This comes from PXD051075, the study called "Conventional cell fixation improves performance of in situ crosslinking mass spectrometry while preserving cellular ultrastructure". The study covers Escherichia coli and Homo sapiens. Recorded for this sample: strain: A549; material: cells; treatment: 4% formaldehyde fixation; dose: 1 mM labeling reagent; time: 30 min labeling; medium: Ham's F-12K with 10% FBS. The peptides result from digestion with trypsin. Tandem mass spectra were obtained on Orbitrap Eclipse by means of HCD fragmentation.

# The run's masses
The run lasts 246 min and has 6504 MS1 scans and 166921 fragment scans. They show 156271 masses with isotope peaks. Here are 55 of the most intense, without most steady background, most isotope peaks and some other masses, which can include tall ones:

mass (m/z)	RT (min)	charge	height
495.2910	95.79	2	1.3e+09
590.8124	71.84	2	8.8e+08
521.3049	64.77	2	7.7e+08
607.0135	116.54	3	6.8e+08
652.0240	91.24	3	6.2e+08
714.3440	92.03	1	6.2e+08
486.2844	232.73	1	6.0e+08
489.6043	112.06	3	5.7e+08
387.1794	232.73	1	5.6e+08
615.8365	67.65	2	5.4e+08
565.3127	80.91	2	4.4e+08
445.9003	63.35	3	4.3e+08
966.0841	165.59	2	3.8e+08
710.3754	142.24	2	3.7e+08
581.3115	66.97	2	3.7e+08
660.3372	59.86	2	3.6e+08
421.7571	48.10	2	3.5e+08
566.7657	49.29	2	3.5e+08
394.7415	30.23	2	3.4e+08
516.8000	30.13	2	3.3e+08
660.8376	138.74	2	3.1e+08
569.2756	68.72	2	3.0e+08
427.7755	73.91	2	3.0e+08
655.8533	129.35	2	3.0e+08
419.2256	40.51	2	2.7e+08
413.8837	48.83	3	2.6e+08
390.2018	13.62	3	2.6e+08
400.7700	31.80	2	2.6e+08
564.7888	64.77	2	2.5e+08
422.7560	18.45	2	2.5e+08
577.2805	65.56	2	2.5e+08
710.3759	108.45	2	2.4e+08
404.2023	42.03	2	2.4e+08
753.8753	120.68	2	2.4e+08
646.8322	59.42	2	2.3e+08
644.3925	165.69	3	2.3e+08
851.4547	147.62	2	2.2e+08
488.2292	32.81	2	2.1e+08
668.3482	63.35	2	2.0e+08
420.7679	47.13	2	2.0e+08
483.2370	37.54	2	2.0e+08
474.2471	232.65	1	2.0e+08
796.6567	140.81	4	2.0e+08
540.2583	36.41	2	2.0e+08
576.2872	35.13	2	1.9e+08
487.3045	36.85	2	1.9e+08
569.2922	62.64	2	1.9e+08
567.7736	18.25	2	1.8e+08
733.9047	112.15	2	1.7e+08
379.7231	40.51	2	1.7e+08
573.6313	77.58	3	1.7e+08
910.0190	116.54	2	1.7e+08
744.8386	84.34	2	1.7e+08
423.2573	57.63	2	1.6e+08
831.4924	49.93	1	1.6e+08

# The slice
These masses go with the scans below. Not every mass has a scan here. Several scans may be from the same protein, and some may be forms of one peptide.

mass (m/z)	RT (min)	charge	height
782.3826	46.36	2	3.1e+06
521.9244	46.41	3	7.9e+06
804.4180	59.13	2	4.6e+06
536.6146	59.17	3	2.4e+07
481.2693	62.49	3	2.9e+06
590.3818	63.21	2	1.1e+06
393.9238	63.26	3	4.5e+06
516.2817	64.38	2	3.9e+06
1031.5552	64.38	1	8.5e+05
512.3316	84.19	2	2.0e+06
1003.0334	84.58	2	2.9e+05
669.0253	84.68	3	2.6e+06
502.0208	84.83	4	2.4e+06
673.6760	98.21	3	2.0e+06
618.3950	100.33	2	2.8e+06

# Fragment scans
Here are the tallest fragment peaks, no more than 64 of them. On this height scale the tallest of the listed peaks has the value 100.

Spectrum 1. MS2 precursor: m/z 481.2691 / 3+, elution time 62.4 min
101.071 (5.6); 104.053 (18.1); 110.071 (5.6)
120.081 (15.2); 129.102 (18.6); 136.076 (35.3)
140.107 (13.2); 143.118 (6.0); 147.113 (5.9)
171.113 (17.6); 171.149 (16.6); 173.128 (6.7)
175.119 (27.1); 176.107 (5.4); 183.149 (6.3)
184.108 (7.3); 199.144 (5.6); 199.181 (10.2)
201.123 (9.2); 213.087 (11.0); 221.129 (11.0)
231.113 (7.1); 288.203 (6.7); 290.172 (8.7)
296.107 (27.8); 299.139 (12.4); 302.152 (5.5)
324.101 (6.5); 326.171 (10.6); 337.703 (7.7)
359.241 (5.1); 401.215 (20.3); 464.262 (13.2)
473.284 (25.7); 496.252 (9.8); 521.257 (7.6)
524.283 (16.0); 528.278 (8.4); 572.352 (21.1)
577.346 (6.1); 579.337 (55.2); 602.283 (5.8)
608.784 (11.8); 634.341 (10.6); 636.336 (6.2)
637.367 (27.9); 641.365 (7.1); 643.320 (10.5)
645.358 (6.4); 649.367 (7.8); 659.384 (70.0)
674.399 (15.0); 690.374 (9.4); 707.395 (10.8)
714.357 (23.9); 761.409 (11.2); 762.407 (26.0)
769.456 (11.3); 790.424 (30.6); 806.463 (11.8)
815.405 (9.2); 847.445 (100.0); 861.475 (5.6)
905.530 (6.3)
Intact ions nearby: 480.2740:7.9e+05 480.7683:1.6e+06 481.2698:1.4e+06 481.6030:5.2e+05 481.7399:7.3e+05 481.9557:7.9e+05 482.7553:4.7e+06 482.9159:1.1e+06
Matched peaks:
m/z 579.337: y5+
m/z 175.119: y1+
m/z 806.463: y7+
m/z 707.395: y6+
m/z 634.341: b12++
m/z 690.374: y6-NH3+
m/z 290.172: y5++
m/z 184.108: a2+
m/z 288.203: y2+
m/z 905.530: y8+
m/z 636.336: b6+
m/z 101.071: imm(Q)
m/z 110.071: imm(H)
Peptide call: NPPDIVVQPGHIR (prob. 99%)
Protein: Myelin protein zero-like protein 1 (MPZL1, O95297)
Probable co-eluting peptide: IGMSVNAIR/2 at m/z 480.77, with b2+ 171.113, b3+ 302.152, y3+ 359.241, y4+ 473.284, y5+ 572.352, y6+ 659.384, y7+ 790.424, y8+ 847.445

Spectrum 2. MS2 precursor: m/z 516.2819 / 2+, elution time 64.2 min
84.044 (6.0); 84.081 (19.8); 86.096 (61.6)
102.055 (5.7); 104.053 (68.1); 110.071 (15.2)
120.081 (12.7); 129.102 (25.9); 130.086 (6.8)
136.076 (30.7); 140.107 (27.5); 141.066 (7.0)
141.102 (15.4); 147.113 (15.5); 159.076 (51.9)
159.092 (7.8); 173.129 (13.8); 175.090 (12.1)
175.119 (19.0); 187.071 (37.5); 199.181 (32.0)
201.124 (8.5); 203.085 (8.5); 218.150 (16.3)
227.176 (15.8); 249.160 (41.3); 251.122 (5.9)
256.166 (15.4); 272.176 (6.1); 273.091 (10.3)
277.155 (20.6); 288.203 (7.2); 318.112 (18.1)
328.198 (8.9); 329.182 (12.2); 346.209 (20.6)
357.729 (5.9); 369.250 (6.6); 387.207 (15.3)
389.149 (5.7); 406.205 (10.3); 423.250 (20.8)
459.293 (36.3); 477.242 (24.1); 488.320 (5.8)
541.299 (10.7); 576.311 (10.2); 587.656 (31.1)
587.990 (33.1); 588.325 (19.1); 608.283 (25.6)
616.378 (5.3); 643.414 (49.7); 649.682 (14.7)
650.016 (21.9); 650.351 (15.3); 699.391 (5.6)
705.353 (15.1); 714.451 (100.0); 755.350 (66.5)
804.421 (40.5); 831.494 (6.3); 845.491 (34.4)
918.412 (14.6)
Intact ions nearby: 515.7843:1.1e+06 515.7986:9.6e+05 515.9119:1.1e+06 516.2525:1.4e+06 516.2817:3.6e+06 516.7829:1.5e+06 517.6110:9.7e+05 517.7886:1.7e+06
Matched peaks:
m/z 714.451: y6+
m/z 104.053: imm(M)
m/z 86.096: imm(L/I)
m/z 159.076: a2+
m/z 643.414: y5+
m/z 187.071: b2+
m/z 459.293: y4+
m/z 845.491: y7+
m/z 129.102: y1-H2O+
m/z 423.250: y7++
m/z 346.209: y3+
m/z 84.081: imm(K-NH3)
m/z 318.112: b3+
m/z 218.150: y2+
m/z 147.113: y1+
m/z 256.166: int(AK(+56.03))
m/z 387.207: int(MAK(+56.03))
m/z 329.182: y3-NH3+
m/z 175.090: int(AM-CO)
m/z 328.198: y3-H2O+
m/z 203.085: int(AM)
m/z 201.124: y2-NH3+
m/z 130.086: y1-NH3+
m/z 369.250: int(AK(+56.03)I)
m/z 84.044: imm(Q-NH3)
m/z 357.729: y6++
m/z 389.149: b4+
Peptide call: DAMAK(+56.03)IQAK (prob. 90%)
Protein: Reticulon-4 (RTN4, Q9NQC3)

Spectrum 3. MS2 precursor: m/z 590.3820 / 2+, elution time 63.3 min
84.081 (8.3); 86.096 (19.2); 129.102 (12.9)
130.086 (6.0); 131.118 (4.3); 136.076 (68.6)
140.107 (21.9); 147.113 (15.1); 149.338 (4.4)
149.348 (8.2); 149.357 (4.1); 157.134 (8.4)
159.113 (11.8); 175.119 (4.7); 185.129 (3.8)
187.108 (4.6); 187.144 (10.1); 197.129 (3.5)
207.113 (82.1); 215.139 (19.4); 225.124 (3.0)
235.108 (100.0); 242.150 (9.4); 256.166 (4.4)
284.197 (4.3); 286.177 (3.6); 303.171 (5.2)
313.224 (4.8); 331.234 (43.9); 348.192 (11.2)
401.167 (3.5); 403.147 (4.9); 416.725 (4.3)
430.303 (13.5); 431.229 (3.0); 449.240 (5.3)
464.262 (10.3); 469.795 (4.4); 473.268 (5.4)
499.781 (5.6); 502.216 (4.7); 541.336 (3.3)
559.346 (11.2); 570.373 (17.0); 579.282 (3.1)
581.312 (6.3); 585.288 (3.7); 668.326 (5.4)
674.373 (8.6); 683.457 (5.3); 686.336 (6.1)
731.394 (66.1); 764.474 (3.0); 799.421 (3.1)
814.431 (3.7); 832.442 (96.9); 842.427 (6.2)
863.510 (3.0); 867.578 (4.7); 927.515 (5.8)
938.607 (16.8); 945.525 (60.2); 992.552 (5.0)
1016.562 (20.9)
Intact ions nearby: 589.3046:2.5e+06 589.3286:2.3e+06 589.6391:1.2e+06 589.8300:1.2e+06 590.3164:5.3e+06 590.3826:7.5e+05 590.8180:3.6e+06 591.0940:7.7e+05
Matched peaks:
m/z 86.096: imm(L/I)
m/z 570.373: y5+
m/z 242.150: b2+
m/z 84.081: imm(K-NH3)
m/z 683.457: y6+
m/z 867.578: y7+
m/z 175.119: y1+
m/z 225.124: b2-NH3+
m/z 764.474: b7+
Peptide call: IQAK(+56.03)IPGLKR (prob. 40%)
Protein: Reticulon-4 (RTN4, Q9NQC3), if the peptide is right

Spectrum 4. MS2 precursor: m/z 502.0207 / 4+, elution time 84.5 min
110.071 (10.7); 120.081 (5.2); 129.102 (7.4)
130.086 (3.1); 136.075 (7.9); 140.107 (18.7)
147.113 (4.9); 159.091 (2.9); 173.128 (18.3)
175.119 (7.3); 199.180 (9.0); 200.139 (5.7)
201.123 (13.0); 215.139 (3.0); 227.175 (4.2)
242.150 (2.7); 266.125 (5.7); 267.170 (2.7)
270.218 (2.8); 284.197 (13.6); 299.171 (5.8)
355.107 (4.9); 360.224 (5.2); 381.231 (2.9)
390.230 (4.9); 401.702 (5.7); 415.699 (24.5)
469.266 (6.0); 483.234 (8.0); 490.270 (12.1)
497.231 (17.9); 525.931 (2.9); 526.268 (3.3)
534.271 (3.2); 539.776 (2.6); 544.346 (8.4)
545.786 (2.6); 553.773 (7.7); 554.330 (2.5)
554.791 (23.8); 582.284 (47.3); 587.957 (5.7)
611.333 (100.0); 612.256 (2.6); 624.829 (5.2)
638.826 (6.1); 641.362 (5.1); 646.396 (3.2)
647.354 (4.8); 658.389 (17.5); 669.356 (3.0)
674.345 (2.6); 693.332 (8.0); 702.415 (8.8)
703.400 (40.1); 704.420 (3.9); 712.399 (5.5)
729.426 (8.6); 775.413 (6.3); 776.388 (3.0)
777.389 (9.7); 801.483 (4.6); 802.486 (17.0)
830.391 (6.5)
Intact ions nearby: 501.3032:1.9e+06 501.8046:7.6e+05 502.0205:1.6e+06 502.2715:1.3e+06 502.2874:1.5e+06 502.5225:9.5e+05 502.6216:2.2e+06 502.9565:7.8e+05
Matched peaks:
m/z 582.284: b10++
m/z 415.699: b7++
m/z 497.231: b8++
m/z 658.389: y5+
m/z 284.197: int(LGL)
m/z 110.071: imm(H)
m/z 729.426: y6+
m/z 544.346: y4+
m/z 693.332: b6+
m/z 136.075: imm(Y)
m/z 553.773: b9++
m/z 129.102: y1-H2O+
m/z 830.391: b7+
m/z 638.826: b11++
m/z 299.171: int(LAN)
m/z 266.125: b2+
m/z 712.399: y6-NH3+
m/z 360.224: y3+
m/z 641.362: y5-NH3+
m/z 147.113: y1+
m/z 130.086: y1-NH3+
m/z 242.150: int(GLA)
m/z 674.345: b12++
Peptide call: HQAQIDHYLGLANK(+56.03)NVK (prob. 90%)
Protein: Reticulon-4 (RTN4, Q9NQC3)

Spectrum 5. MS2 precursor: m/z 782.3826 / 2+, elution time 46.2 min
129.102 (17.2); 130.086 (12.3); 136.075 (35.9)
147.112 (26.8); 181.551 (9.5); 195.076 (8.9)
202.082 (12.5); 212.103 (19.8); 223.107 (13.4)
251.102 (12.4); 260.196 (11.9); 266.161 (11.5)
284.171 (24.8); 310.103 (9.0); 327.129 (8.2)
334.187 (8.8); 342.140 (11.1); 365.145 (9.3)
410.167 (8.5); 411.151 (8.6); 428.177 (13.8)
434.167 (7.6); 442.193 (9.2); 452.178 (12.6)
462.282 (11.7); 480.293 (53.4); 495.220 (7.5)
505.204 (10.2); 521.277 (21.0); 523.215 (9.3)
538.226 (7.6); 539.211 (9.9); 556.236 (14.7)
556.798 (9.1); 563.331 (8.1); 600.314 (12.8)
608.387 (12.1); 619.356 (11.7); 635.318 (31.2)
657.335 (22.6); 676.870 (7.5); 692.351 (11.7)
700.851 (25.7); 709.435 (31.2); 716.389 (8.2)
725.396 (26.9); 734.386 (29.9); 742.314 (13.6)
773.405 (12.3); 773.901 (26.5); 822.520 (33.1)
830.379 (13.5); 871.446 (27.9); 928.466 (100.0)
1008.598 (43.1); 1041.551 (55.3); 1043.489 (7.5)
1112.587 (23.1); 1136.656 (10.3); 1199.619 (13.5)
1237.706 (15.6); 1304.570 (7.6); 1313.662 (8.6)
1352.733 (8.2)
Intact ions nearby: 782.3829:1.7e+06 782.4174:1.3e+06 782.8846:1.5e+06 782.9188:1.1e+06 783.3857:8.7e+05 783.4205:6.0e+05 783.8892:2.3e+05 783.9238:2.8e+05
Matched peaks:
m/z 928.466: y8+
m/z 1041.551: y9+
m/z 136.075: imm(Y)
m/z 635.318: y5+
m/z 734.386: y6+
m/z 871.446: y7+
m/z 147.112: y1+
m/z 700.851: y13++
m/z 1112.587: y10+
m/z 657.335: y12++
m/z 521.277: y4+
m/z 129.102: y1-H2O+
m/z 830.379: b8+
m/z 1199.619: y11+
m/z 223.107: a2+
m/z 600.314: y11++
m/z 452.178: b4+
m/z 202.082: int(SN)
m/z 251.102: b2+
m/z 130.086: y1-NH3+
m/z 260.196: y2+
m/z 505.204: b5-H2O+
m/z 365.145: b3+
m/z 523.215: b5+
m/z 556.798: y10++
m/z 1313.662: y12+
m/z 434.167: b4-H2O+
m/z 1304.570: b12+
m/z 495.220: a5+
m/z 1043.489: b10+
Peptide call: YSNSALGHVNC(+57.02)TIK (prob. 99%)
Protein: Reticulon-4 (RTN4, Q9NQC3)
Probable co-eluting peptide: NPDTQWITKPVHK/2 at m/z 782.42, with b2+ 212.103, y2+ 284.171, b3+ 327.129, b4+ 428.177, y4+ 480.293, b5+ 556.236, y5+ 608.387, y6+ 709.435, b6+ 742.314, y7+ 822.520, y8+ 1008.598, y9+ 1136.656, y10+ 1237.706, y11+ 1352.733

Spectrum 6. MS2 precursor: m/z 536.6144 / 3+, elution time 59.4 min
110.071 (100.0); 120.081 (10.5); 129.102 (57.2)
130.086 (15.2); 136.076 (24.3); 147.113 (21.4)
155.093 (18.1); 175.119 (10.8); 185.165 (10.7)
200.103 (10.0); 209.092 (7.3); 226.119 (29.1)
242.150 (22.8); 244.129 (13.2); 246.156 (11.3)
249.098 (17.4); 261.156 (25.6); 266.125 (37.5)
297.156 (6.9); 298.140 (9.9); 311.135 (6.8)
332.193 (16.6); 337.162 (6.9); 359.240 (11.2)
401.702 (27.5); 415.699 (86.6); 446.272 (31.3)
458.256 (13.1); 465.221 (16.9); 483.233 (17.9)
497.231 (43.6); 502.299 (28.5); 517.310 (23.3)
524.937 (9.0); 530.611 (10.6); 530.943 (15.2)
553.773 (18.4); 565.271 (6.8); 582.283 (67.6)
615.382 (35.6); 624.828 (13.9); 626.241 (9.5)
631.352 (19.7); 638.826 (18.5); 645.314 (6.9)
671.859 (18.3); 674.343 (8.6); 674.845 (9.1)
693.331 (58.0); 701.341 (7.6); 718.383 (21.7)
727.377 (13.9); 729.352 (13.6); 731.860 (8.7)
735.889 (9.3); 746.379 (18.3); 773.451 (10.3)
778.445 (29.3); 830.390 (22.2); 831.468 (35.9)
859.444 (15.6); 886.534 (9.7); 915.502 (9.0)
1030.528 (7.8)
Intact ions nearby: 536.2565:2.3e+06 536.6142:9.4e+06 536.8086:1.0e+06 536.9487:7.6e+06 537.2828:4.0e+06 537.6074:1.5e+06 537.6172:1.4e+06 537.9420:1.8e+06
Relative to scan 4, this peptide measures about 397.23 Da lighter. Shared peaks include that scan's b7+, b7++, b8++, b9++, b10++, b11++, b12++ and y1+. Shifted by that mass: scan 4's y5+ to 261.156 (y2+ here), y6+ to 332.193 (y3+ here).
Matched peaks:
m/z 110.071: imm(H)
m/z 415.699: b7++
m/z 582.283: b10++
m/z 693.331: b6+
m/z 129.102: y1-H2O+
m/z 497.231: b8++
m/z 266.125: b2+
m/z 615.382: y6+
m/z 778.445: y7+
m/z 502.299: y5+
m/z 261.156: y2+
m/z 136.076: imm(Y)
m/z 242.150: int(QI)
m/z 830.390: b7+
m/z 147.113: y1+
m/z 638.826: b11++
m/z 553.773: b9++
m/z 671.859: y12++
m/z 249.098: b2-NH3+
m/z 465.221: b4+
m/z 332.193: y3+
m/z 130.086: y1-NH3+
m/z 530.943: p-NH3+++
m/z 727.377: y13-NH3++
m/z 244.129: y2-NH3+
m/z 458.256: y8++
m/z 530.611: p-H2O+++
m/z 200.103: int(QA)
m/z 735.889: y13++
m/z 674.845: b12++ isotope
m/z 915.502: y8+
m/z 674.343: b12++
m/z 1030.528: y9+
m/z 337.162: b3+
Peptide call: HQAQIDHYLGLANK (prob. 99%)
Protein: Reticulon-4 (RTN4, Q9NQC3)

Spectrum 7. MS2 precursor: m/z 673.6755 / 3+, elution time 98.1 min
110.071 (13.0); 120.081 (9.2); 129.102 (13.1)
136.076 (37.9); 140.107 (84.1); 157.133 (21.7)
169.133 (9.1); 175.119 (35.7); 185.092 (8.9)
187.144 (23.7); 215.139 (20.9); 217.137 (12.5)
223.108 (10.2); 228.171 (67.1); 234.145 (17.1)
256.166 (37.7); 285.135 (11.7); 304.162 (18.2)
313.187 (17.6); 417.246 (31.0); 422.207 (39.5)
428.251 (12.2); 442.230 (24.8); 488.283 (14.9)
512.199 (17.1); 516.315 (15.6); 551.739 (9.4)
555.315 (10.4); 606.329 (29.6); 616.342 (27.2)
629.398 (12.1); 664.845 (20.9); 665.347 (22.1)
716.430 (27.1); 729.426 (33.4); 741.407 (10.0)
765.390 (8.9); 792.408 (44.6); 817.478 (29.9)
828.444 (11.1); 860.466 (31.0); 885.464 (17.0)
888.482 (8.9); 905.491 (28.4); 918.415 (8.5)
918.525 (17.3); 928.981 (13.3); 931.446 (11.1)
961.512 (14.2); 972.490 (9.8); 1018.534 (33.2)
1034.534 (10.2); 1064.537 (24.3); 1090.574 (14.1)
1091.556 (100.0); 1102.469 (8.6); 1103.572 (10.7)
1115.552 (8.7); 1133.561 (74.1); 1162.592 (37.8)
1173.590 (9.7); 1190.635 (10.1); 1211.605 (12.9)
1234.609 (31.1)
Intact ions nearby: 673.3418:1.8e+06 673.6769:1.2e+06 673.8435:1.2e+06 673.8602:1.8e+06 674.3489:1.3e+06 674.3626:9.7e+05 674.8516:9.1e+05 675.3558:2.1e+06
Matched peaks:
m/z 136.076: imm(Y)
m/z 175.119: y1+
m/z 417.246: y3+
m/z 1090.574: y8+
m/z 110.071: imm(H)
m/z 223.108: a2+
Peptide call: YSNSALGHVNC(+57.02)TIK(+57.02)ELR (prob. 25%)
Protein: Reticulon-4 (RTN4, Q9NQC3), if the peptide is right

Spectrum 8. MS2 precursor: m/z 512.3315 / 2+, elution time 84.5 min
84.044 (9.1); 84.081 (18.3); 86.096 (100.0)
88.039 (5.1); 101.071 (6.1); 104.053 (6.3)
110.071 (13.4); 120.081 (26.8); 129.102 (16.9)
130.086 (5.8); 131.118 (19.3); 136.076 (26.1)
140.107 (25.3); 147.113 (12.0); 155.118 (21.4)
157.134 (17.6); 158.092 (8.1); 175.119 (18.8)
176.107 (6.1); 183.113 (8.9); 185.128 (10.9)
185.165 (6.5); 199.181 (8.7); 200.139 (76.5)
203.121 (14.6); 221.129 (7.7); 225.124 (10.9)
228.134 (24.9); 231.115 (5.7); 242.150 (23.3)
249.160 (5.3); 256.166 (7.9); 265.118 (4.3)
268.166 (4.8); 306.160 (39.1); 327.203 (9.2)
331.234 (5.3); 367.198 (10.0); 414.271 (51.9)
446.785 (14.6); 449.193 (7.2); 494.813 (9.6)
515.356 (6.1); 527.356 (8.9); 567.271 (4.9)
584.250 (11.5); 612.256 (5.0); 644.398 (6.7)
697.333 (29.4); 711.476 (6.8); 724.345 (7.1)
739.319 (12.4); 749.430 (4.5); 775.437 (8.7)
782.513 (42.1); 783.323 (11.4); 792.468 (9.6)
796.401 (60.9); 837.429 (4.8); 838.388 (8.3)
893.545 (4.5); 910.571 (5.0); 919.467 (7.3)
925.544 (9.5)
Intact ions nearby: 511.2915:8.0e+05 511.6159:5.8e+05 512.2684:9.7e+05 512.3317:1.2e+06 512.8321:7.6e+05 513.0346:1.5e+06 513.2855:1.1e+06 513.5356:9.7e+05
Matched peaks:
m/z 86.096: imm(L/I)
m/z 414.271: y4+
m/z 782.513: y7+
m/z 242.150: b2+
m/z 84.081: imm(K-NH3)
m/z 129.102: y1-H2O+
m/z 147.113: y1+
m/z 225.124: b2-NH3+
m/z 84.044: imm(Q-NH3)
m/z 527.356: y5+
m/z 711.476: y6+
m/z 101.071: imm(Q)
m/z 130.086: y1-NH3+
m/z 249.160: b4++
m/z 910.571: y8+
m/z 268.166: int(IPG)
m/z 893.545: y8-NH3+
Peptide call: IQAK(+56.03)IPGLK (prob. 90%)
Protein: Reticulon-4 (RTN4, Q9NQC3)

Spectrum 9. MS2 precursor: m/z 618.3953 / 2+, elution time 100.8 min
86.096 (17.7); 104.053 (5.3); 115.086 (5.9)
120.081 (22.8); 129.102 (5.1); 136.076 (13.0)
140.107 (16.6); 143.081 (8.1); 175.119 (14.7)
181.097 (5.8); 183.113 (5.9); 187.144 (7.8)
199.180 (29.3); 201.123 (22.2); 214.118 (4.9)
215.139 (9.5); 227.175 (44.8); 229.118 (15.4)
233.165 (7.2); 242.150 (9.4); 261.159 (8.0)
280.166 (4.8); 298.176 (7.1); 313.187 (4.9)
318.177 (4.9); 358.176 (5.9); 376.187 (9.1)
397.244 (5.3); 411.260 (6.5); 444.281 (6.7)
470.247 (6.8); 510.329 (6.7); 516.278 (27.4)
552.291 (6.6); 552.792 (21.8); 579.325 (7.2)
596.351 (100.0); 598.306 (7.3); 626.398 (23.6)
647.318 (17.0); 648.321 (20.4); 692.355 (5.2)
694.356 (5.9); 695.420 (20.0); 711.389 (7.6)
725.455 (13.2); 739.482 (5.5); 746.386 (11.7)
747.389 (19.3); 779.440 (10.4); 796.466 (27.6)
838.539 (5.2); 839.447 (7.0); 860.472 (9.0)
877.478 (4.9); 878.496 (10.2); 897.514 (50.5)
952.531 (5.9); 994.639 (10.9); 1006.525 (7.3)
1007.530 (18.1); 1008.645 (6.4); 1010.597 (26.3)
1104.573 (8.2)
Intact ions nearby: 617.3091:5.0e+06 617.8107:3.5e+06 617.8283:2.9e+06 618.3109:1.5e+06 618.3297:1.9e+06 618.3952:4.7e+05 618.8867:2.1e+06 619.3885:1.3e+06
Matched peaks:
m/z 626.398: y5+
m/z 86.096: imm(L/I)
m/z 175.119: y1+
m/z 994.639: y8+
m/z 242.150: b2+
m/z 739.482: y6+
m/z 313.187: b3+
Peptide call: IQAK(+56.03)IPGLK(+56.03)R (prob. 40%)
Protein: Reticulon-4 (RTN4, Q9NQC3), if the peptide is right

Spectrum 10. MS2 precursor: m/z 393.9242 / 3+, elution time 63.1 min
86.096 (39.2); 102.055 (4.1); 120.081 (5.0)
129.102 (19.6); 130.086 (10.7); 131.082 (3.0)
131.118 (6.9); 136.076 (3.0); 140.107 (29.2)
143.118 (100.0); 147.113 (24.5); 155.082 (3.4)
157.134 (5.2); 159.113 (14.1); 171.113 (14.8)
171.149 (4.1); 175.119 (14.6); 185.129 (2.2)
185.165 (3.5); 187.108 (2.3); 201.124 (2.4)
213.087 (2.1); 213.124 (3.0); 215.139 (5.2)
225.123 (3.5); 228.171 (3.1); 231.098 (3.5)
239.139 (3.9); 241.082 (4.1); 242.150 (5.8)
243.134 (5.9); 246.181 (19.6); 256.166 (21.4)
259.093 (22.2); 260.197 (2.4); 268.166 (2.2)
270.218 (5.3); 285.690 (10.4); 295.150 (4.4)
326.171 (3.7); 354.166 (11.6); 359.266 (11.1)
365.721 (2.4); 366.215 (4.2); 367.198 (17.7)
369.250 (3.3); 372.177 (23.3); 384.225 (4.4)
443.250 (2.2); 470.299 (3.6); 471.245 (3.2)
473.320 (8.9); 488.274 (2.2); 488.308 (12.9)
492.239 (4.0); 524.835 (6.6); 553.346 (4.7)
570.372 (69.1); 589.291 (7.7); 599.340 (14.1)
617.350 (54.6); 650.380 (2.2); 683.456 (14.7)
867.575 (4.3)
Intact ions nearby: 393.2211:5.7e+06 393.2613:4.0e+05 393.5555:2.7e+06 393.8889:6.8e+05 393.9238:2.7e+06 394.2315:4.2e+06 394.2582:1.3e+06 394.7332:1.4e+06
Compared with scan 8, this peptide measures about 156.10 Da heavier. Shared peaks include scan 8's b2+. Shifted by that mass: scan 8's y4+ to 570.372 (y5+ here), y5+ to 683.456 (y6+ here), y6+ to 867.575 (y7+ here).
Matched peaks:
m/z 570.372: y5+
m/z 86.096: imm(L/I)
m/z 683.456: y6+
m/z 175.119: y1+
m/z 285.690: y5++
m/z 473.320: y4+
m/z 242.150: b2+
m/z 553.346: y5-NH3+
m/z 384.225: int(QAK(+56.03))
m/z 867.575: y7+
m/z 225.123: b2-NH3+
m/z 369.250: int(AK(+56.03)I)
m/z 268.166: int(IPG)
Peptide call: IQAK(+56.03)IPGLKR (prob. 90%)
Protein: Reticulon-4 (RTN4, Q9NQC3)

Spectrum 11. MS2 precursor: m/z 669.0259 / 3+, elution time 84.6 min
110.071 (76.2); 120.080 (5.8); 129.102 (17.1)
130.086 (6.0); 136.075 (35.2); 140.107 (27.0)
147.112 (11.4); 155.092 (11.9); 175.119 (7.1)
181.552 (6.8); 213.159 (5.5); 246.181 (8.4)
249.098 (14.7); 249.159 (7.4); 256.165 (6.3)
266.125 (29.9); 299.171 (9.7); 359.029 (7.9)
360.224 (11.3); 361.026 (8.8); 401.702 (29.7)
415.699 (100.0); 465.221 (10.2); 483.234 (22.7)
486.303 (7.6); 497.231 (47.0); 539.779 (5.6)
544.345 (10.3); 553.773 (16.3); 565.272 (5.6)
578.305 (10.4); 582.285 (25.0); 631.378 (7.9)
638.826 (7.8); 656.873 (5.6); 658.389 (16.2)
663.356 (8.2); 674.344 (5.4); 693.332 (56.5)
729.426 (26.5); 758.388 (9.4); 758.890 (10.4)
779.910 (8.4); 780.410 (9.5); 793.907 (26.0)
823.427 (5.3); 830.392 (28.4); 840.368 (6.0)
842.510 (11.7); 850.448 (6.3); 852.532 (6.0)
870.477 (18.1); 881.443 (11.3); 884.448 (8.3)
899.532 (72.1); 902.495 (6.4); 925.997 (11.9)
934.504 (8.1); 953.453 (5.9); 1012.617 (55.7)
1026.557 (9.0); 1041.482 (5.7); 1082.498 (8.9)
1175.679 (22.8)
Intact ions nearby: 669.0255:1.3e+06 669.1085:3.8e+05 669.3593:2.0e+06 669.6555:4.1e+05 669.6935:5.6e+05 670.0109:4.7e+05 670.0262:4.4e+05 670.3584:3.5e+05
The same neutral mass as scan 4, in a different charge state and at about the same time. Shared peaks include scan 4's b10++, b11++, b12++, y1+, y3+, y4+, y5+ and y6+.
Matched peaks:
m/z 415.699: b7++
m/z 110.071: imm(H)
m/z 899.532: y8+
m/z 693.332: b6+
m/z 1012.617: y9+
m/z 497.231: b8++
m/z 136.075: imm(Y)
m/z 266.125: b2+
m/z 830.392: b7+
m/z 729.426: y6+
m/z 582.285: b10++
m/z 1175.679: y10+
m/z 870.477: y15++
m/z 129.102: y1-H2O+
m/z 553.773: b9++
m/z 658.389: y5+
m/z 249.098: b2-NH3+
m/z 925.997: y16-NH3++
m/z 842.510: y7+
m/z 147.112: y1+
m/z 360.224: y3+
m/z 578.305: b5+
m/z 544.345: y4+
m/z 465.221: b4+
m/z 299.171: int(NK(+56.03))
m/z 246.181: y2+
m/z 663.356: p-NH3+++
m/z 934.504: y16++
m/z 638.826: b11++
m/z 130.086: y1-NH3+
m/z 656.873: y11++
m/z 674.344: b12++
m/z 823.427: b14++
Peptide call: HQAQIDHYLGLANK(+56.03)NVK (prob. 90%)
Protein: Reticulon-4 (RTN4, Q9NQC3)

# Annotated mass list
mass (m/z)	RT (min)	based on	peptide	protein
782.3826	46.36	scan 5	YSNSALGHVNC(+57.02)TIK	RTN4
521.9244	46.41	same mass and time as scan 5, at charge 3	YSNSALGHVNC(+57.02)TIK	RTN4
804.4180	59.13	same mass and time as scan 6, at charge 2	HQAQIDHYLGLANK	RTN4
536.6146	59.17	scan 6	HQAQIDHYLGLANK	RTN4
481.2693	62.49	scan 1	NPPDIVVQPGHIR	MPZL1
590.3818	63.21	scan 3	IQAK(+56.03)IPGLKR (only a guess)	RTN4, if the peptide is right
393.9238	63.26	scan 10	IQAK(+56.03)IPGLKR	RTN4
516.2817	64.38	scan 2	DAMAK(+56.03)IQAK	RTN4
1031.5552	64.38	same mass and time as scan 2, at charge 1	DAMAK(+56.03)IQAK	RTN4
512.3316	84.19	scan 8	IQAK(+56.03)IPGLK	RTN4
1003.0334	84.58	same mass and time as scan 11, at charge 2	HQAQIDHYLGLANK(+56.03)NVK	RTN4
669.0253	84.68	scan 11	HQAQIDHYLGLANK(+56.03)NVK	RTN4
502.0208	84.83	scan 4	HQAQIDHYLGLANK(+56.03)NVK	RTN4
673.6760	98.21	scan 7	YSNSALGHVNC(+57.02)TIK(+57.02)ELR (only a guess)	RTN4, if the peptide is right
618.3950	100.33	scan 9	IQAK(+56.03)IPGLK(+56.03)R (only a guess)	RTN4, if the peptide is right

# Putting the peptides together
- Scans 2, 4, 5, 6, 8, 10 and 11: 6 peptides of Reticulon-4 (RTN4, Q9NQC3). These scans cover residues 1091-1104 and 1158-1189 of its 1192 residues. Scans 3, 7 and 9 may belong here too.